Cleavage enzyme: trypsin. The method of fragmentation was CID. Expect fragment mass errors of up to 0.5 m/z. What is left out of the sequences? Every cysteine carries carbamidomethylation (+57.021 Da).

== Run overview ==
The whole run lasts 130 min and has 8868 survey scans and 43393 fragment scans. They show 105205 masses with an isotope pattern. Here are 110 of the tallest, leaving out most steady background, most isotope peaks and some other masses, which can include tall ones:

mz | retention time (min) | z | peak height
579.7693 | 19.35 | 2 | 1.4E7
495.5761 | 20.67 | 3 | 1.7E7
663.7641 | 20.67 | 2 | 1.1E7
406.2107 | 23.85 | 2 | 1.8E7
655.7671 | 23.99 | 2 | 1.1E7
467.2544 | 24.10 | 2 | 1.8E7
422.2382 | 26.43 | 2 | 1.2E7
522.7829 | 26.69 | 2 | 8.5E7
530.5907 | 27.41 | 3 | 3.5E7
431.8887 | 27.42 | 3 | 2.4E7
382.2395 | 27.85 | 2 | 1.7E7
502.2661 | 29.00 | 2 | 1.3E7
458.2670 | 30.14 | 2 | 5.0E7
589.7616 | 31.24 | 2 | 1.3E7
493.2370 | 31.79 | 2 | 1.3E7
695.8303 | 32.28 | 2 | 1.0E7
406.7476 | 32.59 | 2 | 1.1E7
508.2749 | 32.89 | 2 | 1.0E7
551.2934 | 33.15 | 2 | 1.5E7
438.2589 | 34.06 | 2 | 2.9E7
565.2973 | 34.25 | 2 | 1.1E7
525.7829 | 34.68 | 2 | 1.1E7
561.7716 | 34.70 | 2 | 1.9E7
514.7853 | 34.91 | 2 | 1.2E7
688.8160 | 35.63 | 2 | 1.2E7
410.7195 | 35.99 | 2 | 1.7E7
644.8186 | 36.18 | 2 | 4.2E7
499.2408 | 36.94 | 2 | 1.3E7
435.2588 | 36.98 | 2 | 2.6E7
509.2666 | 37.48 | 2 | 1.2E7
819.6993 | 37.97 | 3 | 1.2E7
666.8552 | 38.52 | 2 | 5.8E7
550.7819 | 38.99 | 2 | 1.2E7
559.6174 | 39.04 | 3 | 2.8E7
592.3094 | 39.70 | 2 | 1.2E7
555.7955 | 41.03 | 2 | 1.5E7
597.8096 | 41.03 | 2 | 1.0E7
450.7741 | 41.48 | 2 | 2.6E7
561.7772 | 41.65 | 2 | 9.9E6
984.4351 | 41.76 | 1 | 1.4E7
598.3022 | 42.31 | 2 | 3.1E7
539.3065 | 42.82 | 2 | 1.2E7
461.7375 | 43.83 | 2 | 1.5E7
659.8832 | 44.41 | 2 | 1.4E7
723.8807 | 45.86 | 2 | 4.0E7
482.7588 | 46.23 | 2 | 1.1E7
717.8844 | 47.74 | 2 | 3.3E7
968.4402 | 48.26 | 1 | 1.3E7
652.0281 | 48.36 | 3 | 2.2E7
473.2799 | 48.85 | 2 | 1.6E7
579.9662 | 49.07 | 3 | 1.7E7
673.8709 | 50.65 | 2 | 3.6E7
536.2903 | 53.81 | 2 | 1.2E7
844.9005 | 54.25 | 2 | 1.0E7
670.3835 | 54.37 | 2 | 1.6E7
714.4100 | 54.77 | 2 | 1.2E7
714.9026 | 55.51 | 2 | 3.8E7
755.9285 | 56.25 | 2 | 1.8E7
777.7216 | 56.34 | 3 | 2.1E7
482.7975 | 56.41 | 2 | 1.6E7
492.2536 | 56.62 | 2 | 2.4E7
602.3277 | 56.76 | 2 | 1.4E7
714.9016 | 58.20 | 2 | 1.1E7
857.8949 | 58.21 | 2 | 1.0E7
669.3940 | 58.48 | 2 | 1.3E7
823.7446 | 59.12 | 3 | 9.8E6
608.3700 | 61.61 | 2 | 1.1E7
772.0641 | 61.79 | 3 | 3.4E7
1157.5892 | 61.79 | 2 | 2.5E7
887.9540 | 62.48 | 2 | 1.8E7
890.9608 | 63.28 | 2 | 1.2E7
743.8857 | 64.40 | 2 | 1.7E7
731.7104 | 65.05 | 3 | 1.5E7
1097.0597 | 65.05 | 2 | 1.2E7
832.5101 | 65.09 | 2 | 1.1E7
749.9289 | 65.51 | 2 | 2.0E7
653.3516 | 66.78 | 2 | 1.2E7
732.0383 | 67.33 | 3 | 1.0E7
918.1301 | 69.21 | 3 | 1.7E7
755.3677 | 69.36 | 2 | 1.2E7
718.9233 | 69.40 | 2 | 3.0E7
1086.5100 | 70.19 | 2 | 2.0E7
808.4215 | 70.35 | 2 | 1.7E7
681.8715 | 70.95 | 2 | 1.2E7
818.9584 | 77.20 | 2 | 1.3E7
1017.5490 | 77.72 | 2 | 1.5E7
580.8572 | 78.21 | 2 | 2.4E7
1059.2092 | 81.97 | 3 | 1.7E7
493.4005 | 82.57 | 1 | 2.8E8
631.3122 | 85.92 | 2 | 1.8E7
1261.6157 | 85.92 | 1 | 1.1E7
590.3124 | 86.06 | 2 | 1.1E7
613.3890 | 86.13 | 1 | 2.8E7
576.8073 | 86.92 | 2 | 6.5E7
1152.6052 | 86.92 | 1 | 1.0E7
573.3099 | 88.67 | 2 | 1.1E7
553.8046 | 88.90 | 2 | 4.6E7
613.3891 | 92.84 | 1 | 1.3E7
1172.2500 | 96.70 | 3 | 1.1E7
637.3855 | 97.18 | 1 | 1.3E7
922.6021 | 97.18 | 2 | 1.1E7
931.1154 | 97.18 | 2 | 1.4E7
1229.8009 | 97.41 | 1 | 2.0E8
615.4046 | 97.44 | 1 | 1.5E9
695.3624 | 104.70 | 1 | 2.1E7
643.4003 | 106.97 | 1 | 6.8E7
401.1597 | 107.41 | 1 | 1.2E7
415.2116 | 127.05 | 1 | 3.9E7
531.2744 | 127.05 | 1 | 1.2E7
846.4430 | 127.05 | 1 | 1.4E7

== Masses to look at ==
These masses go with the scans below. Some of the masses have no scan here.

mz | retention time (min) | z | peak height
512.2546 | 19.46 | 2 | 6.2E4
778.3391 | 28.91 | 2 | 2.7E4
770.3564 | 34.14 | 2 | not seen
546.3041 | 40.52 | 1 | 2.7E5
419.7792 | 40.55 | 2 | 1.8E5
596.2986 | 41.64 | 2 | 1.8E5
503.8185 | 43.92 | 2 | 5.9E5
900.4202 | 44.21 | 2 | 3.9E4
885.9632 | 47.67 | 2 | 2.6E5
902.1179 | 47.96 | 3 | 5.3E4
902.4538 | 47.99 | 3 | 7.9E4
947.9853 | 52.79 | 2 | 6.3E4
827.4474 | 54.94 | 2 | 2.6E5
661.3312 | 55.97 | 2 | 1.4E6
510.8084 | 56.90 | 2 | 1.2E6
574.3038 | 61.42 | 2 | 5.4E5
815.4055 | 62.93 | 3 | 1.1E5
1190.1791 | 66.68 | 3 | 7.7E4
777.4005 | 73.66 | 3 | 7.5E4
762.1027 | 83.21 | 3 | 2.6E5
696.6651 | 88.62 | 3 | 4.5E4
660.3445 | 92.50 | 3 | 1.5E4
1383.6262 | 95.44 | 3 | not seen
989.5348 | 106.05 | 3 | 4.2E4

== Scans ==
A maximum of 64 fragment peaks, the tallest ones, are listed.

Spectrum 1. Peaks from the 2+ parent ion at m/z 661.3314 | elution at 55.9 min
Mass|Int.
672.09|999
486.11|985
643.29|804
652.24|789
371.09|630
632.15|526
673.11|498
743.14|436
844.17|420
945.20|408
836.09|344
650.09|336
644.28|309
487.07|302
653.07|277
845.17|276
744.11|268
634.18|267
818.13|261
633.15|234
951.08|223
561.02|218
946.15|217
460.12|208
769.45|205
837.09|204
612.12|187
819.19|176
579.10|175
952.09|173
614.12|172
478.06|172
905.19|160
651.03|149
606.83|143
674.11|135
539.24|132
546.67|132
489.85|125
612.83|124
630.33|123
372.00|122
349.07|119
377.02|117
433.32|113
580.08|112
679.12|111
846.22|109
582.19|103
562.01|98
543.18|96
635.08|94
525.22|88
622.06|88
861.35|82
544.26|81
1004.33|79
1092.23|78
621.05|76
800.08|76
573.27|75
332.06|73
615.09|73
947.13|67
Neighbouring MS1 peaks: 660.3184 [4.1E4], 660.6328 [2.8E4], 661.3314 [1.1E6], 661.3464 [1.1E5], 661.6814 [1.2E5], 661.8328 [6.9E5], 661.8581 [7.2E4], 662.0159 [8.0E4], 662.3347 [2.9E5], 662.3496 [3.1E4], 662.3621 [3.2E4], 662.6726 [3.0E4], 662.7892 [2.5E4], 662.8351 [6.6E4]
Interpreted peaks: 371.09 = y3 | 486.11 = y4 | 672.09 = y5 | 743.14 = y6 | 844.17 = y7 | 945.20 = y8 | 1092.23 = y9 | 546.67 = y9++ | 582.19 = y10++ | 377.02 = b4 | 478.06 = b5 | 579.10 = b6 | 650.09 = b7 | 836.09 = b8 | 951.08 = b9 | 573.27 = y10-H2O++ | 561.02 = b6-H2O | 818.13 = b8-H2O | 622.06 = a7 | 652.24 = precursor-H2O++ | 487.07 = y4 M+1 | 562.01 = b6-H2O M+1 | 651.03 = b7 M+1 | 673.11 = y5 M+1 | 744.11 = y6 M+1 | 819.19 = b8-H2O M+1 | 837.09 = b8 M+1 | 845.17 = y7 M+1 | 946.15 = y8 M+1 | 952.09 = b9 M+1
Proposed peptide: GTAFTTAWDPVR
ID confidence: 99%
Lower-ranked matches: none found

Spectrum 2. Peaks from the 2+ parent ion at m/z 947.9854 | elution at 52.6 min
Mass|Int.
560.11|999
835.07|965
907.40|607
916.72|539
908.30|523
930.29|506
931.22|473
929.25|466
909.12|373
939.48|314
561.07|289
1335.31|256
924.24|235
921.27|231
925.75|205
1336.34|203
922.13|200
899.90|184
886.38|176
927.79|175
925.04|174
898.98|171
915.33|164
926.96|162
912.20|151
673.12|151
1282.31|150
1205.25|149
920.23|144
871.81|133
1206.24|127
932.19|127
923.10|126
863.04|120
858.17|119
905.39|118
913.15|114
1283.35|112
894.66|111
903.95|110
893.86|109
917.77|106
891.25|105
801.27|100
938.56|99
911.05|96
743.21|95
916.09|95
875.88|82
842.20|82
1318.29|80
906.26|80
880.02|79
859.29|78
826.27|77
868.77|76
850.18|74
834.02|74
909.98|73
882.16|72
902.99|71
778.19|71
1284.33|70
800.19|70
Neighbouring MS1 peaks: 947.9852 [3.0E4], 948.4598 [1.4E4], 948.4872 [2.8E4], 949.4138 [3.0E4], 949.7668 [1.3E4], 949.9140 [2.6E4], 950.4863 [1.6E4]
Interpreted peaks: 560.11 = y5 | 673.12 = y6 | 886.38 = y8 | 561.07 = y5 M+1
Proposed peptide: QQGAVEGPLENVIPSNSR
ID confidence: 90%
Lower-ranked matches: none found

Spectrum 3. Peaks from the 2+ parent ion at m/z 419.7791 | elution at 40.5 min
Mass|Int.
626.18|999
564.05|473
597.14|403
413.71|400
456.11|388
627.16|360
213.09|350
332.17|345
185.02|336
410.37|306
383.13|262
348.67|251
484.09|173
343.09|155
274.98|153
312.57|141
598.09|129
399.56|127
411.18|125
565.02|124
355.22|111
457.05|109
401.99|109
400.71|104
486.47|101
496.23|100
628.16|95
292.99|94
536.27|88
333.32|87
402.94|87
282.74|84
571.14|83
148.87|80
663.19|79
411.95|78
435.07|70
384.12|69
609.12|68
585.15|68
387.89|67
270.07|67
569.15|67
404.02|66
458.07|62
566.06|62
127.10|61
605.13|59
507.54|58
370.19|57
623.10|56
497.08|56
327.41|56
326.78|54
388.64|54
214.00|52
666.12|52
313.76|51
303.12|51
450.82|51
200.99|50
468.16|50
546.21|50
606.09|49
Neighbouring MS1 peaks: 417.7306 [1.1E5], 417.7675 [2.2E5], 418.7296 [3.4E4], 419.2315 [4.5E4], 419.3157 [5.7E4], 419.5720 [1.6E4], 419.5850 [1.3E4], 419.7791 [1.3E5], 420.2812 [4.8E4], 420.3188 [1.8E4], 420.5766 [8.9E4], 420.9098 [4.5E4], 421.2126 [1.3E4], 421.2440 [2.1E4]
Interpreted peaks: 343.09 = y3 | 456.11 = y4 | 626.18 = y6 | 213.09 = b2 | 270.07 = b3 | 383.13 = b4 | 496.23 = b5 | 185.02 = a2 | 410.37 = precursor-H2O++ | 384.12 = b4 M+1 | 457.05 = y4 M+1 | 627.16 = y6 M+1
Proposed peptide: VIGIIPAR
ID confidence: 70%
Lower-ranked matches: none found

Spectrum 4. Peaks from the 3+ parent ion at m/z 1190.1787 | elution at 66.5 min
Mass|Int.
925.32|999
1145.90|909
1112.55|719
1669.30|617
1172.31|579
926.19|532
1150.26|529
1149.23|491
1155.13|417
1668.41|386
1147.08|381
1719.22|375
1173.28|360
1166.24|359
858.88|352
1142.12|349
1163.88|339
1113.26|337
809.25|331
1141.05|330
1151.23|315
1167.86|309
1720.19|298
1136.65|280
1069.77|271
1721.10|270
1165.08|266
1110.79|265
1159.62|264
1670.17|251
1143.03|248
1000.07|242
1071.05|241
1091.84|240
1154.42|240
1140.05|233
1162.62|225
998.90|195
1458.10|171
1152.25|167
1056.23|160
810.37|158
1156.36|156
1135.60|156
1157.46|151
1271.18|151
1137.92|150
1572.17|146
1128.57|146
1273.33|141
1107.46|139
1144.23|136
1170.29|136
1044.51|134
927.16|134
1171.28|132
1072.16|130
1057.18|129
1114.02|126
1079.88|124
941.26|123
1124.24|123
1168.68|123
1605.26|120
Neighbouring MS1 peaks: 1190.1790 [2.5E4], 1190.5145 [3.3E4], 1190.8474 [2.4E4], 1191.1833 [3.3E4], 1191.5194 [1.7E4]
Interpreted peaks: 925.32 = y17++ | 998.90 = y18++ | 1091.84 = y20++ | 1149.23 = y21++
Proposed peptide: LGLSIEEEEAAEDADM[Oxidation]PALEEAGAEESKM[Oxidation]EEVD
ID confidence: 90%
Lower-ranked matches: none found

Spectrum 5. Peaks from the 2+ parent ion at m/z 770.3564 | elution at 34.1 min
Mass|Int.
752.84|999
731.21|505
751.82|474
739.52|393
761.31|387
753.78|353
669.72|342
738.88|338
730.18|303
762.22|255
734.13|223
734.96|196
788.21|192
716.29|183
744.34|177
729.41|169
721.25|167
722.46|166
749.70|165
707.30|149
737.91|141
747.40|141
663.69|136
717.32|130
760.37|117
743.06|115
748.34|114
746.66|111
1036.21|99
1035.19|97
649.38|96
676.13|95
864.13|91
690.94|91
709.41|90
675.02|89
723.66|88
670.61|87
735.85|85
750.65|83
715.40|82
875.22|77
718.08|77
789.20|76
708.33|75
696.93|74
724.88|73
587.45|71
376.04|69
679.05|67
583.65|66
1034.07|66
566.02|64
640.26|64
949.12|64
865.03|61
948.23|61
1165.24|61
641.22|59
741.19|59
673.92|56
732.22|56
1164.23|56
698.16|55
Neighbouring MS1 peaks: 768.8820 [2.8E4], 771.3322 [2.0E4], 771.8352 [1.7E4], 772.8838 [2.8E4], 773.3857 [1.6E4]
Interpreted peaks: 788.21 = y8 | 696.93 = y13++ | 376.04 = b3 | 587.45 = y6-NH3 | 734.13 = b6-H2O | 761.31 = precursor-H2O++ | 789.20 = y8 M+1
Proposed peptide: M[Oxidation]DLESCPSGTVISK
ID confidence: 90%
Lower-ranked matches: none found

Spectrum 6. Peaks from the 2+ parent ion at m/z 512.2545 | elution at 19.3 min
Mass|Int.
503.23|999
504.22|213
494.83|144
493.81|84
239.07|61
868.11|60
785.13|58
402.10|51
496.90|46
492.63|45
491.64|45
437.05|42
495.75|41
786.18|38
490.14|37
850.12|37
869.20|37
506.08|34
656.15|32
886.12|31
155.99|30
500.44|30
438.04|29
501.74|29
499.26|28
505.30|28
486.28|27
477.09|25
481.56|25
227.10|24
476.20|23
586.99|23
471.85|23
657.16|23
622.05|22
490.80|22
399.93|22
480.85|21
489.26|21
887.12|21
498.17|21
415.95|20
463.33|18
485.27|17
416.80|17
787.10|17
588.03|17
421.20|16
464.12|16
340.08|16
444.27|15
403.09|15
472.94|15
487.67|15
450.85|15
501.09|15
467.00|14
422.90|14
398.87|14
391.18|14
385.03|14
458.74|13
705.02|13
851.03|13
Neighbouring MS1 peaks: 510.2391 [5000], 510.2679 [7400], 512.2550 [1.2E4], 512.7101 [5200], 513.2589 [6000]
Interpreted peaks: 155.99 = y1 | 227.10 = y2 | 437.05 = y4 | 622.05 = y6 | 785.13 = y7 | 886.12 = y8 | 239.07 = b2 | 402.10 = b3 | 586.99 = b5 | 656.15 = a6 | 503.23 = precursor-H2O++ | 403.09 = b3 M+1 | 786.18 = y7 M+1 | 887.12 = y8 M+1
Proposed peptide: HTYGQPLAH
ID confidence: 99%
Lower-ranked matches: none found

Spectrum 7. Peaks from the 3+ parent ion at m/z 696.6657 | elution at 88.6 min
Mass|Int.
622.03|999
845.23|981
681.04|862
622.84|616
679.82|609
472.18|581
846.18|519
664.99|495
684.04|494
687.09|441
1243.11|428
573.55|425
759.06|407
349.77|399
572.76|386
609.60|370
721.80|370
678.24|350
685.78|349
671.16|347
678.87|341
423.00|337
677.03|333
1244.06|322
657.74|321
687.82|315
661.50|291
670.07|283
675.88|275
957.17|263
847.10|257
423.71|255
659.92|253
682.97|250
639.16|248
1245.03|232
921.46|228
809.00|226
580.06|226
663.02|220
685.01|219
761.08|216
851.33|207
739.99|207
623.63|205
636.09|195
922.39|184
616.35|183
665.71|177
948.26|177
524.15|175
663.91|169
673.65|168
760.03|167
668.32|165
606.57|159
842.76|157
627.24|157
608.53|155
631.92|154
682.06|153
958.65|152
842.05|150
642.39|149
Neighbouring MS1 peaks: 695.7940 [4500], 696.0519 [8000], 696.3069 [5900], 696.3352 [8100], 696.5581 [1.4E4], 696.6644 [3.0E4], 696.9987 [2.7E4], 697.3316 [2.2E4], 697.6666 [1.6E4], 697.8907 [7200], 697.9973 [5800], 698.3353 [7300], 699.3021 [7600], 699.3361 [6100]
Interpreted peaks: no ion series assigned
Proposed peptide: not identified

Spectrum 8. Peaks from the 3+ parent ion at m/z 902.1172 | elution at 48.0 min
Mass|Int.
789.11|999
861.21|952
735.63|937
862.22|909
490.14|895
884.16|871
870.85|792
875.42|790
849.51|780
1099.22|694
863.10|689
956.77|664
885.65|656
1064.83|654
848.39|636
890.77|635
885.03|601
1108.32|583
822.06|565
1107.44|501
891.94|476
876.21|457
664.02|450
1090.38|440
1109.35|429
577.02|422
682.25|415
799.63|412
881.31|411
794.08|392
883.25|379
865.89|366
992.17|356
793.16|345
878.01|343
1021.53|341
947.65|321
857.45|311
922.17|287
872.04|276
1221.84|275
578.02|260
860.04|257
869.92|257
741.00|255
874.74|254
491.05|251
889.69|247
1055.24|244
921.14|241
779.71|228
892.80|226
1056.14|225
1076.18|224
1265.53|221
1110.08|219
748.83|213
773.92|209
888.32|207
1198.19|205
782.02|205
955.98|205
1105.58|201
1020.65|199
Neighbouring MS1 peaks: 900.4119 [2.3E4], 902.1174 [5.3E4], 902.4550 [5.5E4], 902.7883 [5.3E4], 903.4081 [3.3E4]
Interpreted peaks: 490.14 = y4 | 577.02 = y5 | 664.02 = y6 | 793.16 = y7 | 921.14 = y8 | 992.17 = y9 | 748.83 = y13++ | 1107.44 = b10 | 735.63 = b13++ | 1020.65 = b18++ | 1064.83 = b19++ | 1108.32 = b20++ | 1265.53 = b23++ | 799.63 = y14++ or b14++ | 956.77 = y17++ or b17++ | 1055.24 = y19++ or b19-H2O++ | 491.05 = y4 M+1
Proposed peptide: LVQVRPVSEVTM[Oxidation]DQNAQESSPFAR
ID confidence: 99%
Lower-ranked matches: none found

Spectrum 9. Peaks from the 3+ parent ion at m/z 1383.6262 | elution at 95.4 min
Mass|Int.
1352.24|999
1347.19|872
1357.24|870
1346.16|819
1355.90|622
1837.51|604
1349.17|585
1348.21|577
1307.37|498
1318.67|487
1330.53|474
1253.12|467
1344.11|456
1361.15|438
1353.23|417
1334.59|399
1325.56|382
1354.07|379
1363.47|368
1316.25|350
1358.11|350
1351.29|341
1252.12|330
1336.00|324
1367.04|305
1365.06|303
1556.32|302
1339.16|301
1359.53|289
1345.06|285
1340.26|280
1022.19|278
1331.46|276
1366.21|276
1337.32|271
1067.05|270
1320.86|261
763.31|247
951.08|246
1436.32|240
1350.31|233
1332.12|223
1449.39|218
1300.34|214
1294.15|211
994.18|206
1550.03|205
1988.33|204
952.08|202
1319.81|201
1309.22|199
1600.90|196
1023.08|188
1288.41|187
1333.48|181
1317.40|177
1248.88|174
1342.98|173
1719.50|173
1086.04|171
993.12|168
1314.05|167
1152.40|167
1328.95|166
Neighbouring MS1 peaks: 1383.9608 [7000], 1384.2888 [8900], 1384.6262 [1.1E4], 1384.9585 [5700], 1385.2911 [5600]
Interpreted peaks: 763.31 = y7 | 1086.04 = y31+++ | 1248.88 = b24++ | 1357.24 = b26++ | 1449.39 = b28++ | 1837.51 = b36++ | 1988.33 = b39++
Proposed peptide: TYDDGAGDVDRDFEALALDLTGEGDTAITEASTSSIADDR
ID confidence: 90%
Lower-ranked matches: none found

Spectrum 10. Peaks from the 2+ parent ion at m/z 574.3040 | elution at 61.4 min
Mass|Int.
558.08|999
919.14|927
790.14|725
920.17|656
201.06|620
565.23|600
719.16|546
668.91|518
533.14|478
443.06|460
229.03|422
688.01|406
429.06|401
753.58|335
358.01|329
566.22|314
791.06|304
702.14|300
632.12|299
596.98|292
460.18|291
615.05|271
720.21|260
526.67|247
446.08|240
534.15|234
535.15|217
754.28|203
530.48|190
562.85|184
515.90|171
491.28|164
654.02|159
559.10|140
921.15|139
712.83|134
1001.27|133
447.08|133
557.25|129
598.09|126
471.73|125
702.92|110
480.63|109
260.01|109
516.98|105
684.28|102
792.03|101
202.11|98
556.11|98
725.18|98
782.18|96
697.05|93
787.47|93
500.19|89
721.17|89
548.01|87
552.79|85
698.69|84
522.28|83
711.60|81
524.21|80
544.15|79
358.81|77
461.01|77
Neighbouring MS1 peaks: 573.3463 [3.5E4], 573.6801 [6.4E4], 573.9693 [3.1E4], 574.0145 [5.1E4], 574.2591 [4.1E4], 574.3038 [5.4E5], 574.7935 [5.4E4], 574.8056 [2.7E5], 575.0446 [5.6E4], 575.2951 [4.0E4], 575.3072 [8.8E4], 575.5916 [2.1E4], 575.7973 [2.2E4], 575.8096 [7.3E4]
Interpreted peaks: 260.01 = y2 | 446.08 = y3 | 533.14 = y4 | 632.12 = y5 | 719.16 = y6 | 790.14 = y7 | 919.14 = y8 | 460.18 = y8++ | 229.03 = b2 | 358.01 = b3 | 429.06 = b4 | 615.05 = b6 | 702.14 = b7 | 1001.27 = b9 | 684.28 = b7-H2O | 201.06 = a2 | 565.23 = precursor-H2O++ | 720.21 = y6 M+1 | 791.06 = y7 M+1 | 920.17 = y8 M+1
Proposed peptide: DIEASVSWLK
ID confidence: 99%
Lower-ranked matches: none found

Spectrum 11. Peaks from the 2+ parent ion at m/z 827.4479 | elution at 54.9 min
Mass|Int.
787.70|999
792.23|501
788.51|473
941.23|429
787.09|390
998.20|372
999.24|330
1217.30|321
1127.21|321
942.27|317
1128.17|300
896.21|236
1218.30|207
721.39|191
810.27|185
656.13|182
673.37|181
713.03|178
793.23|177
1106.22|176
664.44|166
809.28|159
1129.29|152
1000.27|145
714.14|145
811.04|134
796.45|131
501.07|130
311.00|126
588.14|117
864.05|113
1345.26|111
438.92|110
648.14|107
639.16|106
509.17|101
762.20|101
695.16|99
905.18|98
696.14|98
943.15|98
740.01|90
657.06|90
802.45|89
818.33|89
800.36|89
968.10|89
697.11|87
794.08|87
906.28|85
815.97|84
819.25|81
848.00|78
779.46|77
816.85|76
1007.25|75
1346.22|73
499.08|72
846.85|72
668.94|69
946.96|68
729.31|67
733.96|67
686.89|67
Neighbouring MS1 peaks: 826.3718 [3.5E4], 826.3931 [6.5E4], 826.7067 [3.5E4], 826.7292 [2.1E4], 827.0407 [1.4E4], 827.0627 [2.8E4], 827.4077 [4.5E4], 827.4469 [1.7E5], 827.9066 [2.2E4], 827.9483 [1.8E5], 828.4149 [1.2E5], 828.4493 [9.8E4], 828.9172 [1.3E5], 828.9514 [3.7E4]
Interpreted peaks: 501.07 = y4 | 648.14 = y5 | 941.23 = y8 | 998.20 = y9 | 1127.21 = y10 | 721.39 = y13++ | 656.13 = b6 | 713.03 = b7 | 810.27 = b8 | 729.31 = y6-H2O | 509.17 = b5-H2O | 639.16 = b6-NH3 | 695.16 = b7-H2O | 792.23 = b8-H2O | 499.08 = a5 | 818.33 = precursor-H2O++ | 657.06 = b6 M+1 | 793.23 = b8-H2O M+1 | 942.27 = y8 M+1
Proposed peptide: LVNSLEGPPVFEQPK
ID confidence: 99%
Lower-ranked matches: none found

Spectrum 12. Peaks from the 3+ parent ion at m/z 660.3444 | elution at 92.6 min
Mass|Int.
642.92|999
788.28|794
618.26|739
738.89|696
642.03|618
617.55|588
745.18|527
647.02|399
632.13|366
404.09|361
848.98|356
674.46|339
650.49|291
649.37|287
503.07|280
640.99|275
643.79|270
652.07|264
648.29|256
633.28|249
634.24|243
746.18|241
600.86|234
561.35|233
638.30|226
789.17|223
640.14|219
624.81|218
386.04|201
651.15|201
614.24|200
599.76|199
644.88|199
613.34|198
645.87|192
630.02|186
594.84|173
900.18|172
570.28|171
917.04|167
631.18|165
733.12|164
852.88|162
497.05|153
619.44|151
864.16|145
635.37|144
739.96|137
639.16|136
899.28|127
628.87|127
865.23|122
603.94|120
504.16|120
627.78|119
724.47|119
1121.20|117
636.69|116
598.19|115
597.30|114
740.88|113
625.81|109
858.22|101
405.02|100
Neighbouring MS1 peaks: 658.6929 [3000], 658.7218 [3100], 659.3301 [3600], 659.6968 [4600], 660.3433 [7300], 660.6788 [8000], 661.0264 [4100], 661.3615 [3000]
Interpreted peaks: 404.09 = y3 | 503.07 = y4 | 632.13 = y5 | 745.18 = y6 | 858.22 = y7 | 650.49 = y11++ | 864.16 = b8 | 497.05 = b9++ | 561.35 = b10++ | 618.26 = b11++ | 674.46 = b12++ | 738.89 = b13++ | 788.28 = b14++ | 852.88 = b15++ | 386.04 = y3-H2O | 405.02 = y3 M+1 | 504.16 = y4 M+1 | 746.18 = y6 M+1
Proposed peptide: FM[Oxidation]SIANAIEQLLEVEQK
ID confidence: 90%
Lower-ranked matches: none found

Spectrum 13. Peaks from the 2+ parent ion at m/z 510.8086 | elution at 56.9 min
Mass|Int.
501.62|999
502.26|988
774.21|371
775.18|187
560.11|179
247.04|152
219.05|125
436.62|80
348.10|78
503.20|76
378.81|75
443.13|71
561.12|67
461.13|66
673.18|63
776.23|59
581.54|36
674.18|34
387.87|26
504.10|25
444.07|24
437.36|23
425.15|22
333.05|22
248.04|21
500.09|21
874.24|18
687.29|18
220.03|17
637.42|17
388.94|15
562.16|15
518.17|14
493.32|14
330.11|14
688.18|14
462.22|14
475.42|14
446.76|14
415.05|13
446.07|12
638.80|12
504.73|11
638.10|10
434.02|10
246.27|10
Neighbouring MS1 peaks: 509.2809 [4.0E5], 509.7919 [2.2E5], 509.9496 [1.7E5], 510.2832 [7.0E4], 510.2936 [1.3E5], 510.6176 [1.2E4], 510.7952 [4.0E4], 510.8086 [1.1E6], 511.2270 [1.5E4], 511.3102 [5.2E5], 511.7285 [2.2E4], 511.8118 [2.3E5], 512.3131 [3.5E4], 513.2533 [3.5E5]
Interpreted peaks: 333.05 = y3 | 560.11 = y6 | 673.18 = y7 | 774.21 = y8 | 387.87 = y8++ | 247.04 = b2 | 348.10 = b3 | 461.13 = b4 | 443.13 = b4-H2O | 500.09 = b5-H2O | 219.05 = a2 | 501.62 = precursor-H2O++ | 444.07 = b4-H2O M+1 | 462.22 = b4 M+1 | 561.12 = y6 M+1 | 674.18 = y7 M+1
Proposed peptide: VFTLGGLSVK
ID confidence: 99%
Lower-ranked matches: none found

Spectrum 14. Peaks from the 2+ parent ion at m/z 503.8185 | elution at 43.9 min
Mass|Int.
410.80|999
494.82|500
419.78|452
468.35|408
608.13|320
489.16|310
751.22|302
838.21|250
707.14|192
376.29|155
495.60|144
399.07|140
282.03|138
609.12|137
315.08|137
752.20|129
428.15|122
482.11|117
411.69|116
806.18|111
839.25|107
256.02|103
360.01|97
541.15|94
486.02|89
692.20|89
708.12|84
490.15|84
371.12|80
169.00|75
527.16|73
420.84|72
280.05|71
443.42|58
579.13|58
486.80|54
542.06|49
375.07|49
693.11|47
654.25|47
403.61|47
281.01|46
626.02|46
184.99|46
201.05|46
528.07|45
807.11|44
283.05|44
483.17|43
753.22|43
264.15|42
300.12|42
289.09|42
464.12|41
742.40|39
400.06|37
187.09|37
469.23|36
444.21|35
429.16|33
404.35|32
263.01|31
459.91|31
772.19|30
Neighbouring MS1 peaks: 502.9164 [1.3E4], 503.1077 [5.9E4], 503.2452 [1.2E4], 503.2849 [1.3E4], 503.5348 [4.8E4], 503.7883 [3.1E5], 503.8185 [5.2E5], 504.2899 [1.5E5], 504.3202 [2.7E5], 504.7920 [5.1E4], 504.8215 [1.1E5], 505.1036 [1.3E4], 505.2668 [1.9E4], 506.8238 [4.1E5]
Interpreted peaks: 315.08 = y3 | 428.15 = y4 | 541.15 = y5 | 654.25 = y6 | 751.22 = y7 | 376.29 = y7++ | 838.21 = y8 | 419.78 = y8++ | 468.35 = y9++ | 169.00 = b2 | 256.02 = b3 | 579.13 = b6 | 692.20 = b7 | 201.05 = y2-NH3 | 410.80 = y8-H2O++ | 494.82 = precursor-H2O++ | 429.16 = y4 M+1 | 693.11 = b7 M+1 | 752.20 = y7 M+1 | 839.25 = y8 M+1
Proposed peptide: APSPLLLPAK
ID confidence: 99%
Lower-ranked matches: none found

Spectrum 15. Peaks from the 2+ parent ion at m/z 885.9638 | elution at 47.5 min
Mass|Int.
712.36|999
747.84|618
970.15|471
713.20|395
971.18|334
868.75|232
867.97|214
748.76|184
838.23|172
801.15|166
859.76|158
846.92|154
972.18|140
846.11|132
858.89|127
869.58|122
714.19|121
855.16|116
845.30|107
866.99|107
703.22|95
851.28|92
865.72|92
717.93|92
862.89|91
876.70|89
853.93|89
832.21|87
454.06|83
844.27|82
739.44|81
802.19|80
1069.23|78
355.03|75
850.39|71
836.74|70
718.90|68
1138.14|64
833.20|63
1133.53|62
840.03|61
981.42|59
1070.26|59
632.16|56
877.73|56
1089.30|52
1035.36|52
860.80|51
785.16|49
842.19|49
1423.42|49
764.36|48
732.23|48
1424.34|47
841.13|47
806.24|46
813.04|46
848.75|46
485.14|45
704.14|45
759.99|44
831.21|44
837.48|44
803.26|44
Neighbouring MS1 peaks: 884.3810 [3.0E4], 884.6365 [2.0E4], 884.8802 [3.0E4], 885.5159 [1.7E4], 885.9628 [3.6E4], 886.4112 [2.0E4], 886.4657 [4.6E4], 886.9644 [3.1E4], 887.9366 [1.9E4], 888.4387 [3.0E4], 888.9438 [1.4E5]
Interpreted peaks: 485.14 = y5 | 632.16 = y6 | 970.15 = y9 | 712.36 = y13++ | 747.84 = y14++ | 971.18 = y9 M+1
Proposed peptide: YIAPEQVPIQFGGHSK
ID confidence: 80%
Lower-ranked matches: none found

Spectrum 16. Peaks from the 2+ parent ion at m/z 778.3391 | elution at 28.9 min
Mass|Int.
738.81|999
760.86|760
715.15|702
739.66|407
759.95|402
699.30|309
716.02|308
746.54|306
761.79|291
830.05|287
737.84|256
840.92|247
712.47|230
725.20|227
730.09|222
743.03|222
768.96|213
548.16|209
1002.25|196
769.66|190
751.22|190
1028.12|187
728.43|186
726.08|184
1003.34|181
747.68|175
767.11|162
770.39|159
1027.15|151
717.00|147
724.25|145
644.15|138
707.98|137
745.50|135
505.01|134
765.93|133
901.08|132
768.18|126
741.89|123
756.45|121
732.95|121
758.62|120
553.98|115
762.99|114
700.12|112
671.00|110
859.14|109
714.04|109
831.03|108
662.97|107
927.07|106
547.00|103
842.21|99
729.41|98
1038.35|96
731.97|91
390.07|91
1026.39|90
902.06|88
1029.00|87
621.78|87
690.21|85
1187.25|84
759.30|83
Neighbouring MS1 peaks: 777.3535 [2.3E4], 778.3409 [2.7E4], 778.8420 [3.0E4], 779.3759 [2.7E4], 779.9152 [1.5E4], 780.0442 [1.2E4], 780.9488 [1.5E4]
Interpreted peaks: 390.07 = y3 | 505.01 = y4 | 715.15 = y6 | 1002.25 = y9 | 699.30 = y12++ | 553.98 = b5 | 707.98 = b7-H2O | 716.02 = y6 M+1
Proposed peptide: SAM[Oxidation]M[Oxidation]TTADPLDNTR
ID confidence: 50%
Lower-ranked matches: none found

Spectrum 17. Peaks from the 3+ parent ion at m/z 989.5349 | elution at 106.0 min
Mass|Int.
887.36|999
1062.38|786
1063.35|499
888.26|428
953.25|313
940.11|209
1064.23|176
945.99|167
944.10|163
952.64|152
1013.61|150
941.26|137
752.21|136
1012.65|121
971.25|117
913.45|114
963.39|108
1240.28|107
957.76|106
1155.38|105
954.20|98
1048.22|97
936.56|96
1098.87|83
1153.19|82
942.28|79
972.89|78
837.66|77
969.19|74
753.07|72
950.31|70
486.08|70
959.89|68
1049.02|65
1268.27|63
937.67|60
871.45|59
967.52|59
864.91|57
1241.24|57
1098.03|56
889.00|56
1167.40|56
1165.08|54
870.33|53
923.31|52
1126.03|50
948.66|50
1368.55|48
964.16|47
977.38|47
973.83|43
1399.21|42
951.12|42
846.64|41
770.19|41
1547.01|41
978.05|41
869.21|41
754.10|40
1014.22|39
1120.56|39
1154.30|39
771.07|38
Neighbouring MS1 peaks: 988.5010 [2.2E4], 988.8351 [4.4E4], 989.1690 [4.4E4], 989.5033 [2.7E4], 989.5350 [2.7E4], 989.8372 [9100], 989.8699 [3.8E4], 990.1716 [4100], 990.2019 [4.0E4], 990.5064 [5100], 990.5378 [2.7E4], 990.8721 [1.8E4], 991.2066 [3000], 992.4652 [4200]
Interpreted peaks: 969.19 = y8 | 1153.19 = y10 | 1268.27 = y11 | 963.39 = b10 | 1062.38 = b11 | 1368.55 = b27++ | 1154.30 = y10 M+1
Proposed peptide: VGLVAPIDVVVPPGNTGLDPSQTSFFQVL
ID confidence: 60%
Lower-ranked matches: none found

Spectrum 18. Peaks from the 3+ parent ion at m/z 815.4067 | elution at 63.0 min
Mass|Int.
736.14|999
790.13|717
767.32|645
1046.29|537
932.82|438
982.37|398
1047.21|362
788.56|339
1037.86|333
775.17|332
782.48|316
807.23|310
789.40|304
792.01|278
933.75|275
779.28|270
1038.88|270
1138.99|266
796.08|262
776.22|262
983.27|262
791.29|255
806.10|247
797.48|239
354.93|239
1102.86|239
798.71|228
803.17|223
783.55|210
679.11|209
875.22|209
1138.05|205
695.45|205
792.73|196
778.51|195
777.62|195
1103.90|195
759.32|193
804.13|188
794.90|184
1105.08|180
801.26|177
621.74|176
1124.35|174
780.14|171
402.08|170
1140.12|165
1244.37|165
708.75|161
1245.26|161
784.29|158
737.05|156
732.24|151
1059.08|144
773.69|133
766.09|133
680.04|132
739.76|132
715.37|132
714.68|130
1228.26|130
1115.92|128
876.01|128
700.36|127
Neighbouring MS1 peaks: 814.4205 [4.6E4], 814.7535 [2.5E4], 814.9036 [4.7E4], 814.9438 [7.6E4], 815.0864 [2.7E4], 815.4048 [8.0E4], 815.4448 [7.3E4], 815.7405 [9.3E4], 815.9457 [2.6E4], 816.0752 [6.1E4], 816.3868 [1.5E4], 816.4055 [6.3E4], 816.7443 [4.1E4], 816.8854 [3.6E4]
Interpreted peaks: 621.74 = y12++ | 932.82 = y17++ | 982.37 = y18++ | 1046.29 = y19++ | 736.14 = y20+++ | 1138.99 = y21++ | 792.01 = y22+++ | 695.45 = b7 | 778.51 = b8-H2O | 779.28 = y7 or b8-NH3
Proposed peptide: APAIQVDTFCVHGGPDGYITGIR
ID confidence: 99%
Lower-ranked matches: none found

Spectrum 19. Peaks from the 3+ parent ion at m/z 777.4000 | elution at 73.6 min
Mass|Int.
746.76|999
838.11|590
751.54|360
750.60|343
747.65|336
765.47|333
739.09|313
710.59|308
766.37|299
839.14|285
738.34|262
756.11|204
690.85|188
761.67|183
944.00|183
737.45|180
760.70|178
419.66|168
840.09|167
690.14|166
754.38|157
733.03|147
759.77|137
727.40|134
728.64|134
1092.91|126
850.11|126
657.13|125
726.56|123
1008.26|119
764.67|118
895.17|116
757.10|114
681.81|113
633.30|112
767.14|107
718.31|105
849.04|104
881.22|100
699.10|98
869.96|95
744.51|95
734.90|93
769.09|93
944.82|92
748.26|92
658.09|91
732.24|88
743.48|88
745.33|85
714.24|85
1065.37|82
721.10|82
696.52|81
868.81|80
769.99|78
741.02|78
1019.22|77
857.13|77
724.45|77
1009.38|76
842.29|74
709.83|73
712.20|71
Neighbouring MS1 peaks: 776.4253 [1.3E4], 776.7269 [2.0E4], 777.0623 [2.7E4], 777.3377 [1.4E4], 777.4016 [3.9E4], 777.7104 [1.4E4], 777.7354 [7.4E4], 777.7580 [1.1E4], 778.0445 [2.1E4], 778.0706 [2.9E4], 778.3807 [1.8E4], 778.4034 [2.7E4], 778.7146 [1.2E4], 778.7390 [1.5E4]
Interpreted peaks: 838.11 = y7 | 1065.37 = y9 | 718.31 = y12++ | 881.22 = y15++ | 746.76 = b13++ | 868.81 = b15++ | 1019.22 = b18++ | 633.30 = b11++ or y16+++ | 690.85 = b12++ or y18+++ | 839.14 = y7 M+1
Proposed peptide: LFGDHLLVLEQNLPM[Oxidation]NDAFK
ID confidence: 70%
Lower-ranked matches: none found

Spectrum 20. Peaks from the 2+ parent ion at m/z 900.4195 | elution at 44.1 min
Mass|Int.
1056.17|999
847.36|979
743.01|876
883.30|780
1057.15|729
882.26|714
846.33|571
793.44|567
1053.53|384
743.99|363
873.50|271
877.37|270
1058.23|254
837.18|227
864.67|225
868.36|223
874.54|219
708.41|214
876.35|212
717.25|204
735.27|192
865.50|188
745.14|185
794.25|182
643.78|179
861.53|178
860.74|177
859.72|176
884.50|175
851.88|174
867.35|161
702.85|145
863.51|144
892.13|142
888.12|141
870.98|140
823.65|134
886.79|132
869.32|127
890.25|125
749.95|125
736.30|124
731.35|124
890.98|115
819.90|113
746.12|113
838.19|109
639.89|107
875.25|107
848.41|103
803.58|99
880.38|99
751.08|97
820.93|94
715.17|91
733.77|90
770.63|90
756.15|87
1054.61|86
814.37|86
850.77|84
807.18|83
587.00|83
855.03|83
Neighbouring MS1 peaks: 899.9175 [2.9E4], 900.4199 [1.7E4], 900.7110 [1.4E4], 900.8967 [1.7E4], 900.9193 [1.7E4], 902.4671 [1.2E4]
Interpreted peaks: no ion series assigned
Proposed peptide: unassigned

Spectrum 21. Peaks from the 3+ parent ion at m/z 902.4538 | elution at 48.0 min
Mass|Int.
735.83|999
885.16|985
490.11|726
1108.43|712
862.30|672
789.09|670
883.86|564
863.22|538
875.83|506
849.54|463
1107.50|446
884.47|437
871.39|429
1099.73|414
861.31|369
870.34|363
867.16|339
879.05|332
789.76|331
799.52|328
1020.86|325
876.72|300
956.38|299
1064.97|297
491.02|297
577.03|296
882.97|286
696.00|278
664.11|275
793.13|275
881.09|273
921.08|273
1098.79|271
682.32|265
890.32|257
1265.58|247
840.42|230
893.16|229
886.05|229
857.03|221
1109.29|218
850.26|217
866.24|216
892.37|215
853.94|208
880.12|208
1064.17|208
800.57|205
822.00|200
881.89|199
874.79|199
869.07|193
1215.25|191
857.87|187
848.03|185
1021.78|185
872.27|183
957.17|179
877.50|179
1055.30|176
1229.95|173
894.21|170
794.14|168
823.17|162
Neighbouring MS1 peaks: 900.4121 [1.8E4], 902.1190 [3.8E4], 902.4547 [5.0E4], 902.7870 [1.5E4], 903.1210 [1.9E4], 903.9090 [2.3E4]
Interpreted peaks: 490.11 = y4 | 577.03 = y5 | 664.11 = y6 | 793.13 = y7 | 799.52 = y14++ | 1107.50 = b10 | 735.83 = b13++ | 857.03 = b15++ | 892.37 = b16++ | 956.38 = b17++ | 1020.86 = b18++ | 1108.43 = b20++ | 1229.95 = b22++ | 1265.58 = b23++ | 1055.30 = y19++ or b19-H2O++ | 491.02 = y4 M+1 | 794.14 = y7 M+1
Proposed peptide: LVQVRPVSEVTM[Oxidation]DQNAQESSPFAR selected as M+1
ID confidence: 98%
Lower-ranked matches: none found

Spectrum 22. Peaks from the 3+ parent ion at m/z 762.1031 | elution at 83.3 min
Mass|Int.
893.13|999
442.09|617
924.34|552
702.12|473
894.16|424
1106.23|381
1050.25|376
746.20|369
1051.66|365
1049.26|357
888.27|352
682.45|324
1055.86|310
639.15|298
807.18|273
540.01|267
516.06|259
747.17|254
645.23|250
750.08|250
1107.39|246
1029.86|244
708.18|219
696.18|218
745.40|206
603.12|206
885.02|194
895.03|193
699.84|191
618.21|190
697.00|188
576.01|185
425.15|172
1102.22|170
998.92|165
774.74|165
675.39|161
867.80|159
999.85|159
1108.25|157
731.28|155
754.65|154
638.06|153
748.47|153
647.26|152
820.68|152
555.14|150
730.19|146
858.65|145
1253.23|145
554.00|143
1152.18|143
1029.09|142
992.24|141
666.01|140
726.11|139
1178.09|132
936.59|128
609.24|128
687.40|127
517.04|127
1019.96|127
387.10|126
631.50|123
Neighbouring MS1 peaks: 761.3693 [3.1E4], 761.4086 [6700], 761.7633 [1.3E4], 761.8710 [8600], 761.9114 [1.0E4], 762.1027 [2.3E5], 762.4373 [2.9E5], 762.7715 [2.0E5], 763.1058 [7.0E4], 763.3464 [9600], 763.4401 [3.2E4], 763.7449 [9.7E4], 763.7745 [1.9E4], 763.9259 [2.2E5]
Interpreted peaks: 387.10 = y3 | 516.06 = y4 | 645.23 = y5 | 746.20 = y6 | 893.13 = y7 | 992.24 = y8 | 1049.26 = y9 | 1106.23 = y10 | 603.12 = y11++ | 631.50 = y12++ | 675.39 = y13++ | 1029.09 = y20++ | 540.01 = b11++ | 618.21 = b13++ | 696.18 = b15++ | 885.02 = b18++ | 998.92 = b20++ | 1055.86 = b21++ | 609.24 = b13-H2O++ | 894.16 = y7 M+1 | 1107.39 = y10 M+1
Proposed peptide: VKPDVLLGLSGVGGVFTEEVLR
ID confidence: 99%
Lower-ranked matches: none found

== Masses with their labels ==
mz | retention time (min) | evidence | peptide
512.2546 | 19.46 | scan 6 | HTYGQPLAH
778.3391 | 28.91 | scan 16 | SAM[Oxidation]M[Oxidation]TTADPLDNTR (only a guess)
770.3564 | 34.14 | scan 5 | M[Oxidation]DLESCPSGTVISK
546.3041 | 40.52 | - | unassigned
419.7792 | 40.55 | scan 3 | VIGIIPAR (uncertain)
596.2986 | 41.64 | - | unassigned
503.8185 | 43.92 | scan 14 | APSPLLLPAK
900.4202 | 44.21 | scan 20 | unassigned
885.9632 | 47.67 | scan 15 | YIAPEQVPIQFGGHSK (uncertain)
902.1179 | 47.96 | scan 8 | LVQVRPVSEVTM[Oxidation]DQNAQESSPFAR
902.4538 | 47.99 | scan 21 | LVQVRPVSEVTM[Oxidation]DQNAQESSPFAR selected as M+1
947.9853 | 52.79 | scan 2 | QQGAVEGPLENVIPSNSR
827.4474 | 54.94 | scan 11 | LVNSLEGPPVFEQPK
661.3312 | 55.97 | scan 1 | GTAFTTAWDPVR
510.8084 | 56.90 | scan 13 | VFTLGGLSVK
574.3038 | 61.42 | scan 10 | DIEASVSWLK
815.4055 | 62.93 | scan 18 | APAIQVDTFCVHGGPDGYITGIR
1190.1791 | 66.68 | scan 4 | LGLSIEEEEAAEDADM[Oxidation]PALEEAGAEESKM[Oxidation]EEVD
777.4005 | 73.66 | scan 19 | LFGDHLLVLEQNLPM[Oxidation]NDAFK (uncertain)
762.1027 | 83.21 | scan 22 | VKPDVLLGLSGVGGVFTEEVLR
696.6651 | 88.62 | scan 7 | unassigned
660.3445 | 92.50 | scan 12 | FM[Oxidation]SIANAIEQLLEVEQK
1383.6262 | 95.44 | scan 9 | TYDDGAGDVDRDFEALALDLTGEGDTAITEASTSSIADDR
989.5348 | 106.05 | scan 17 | VGLVAPIDVVVPPGNTGLDPSQTSFFQVL (uncertain)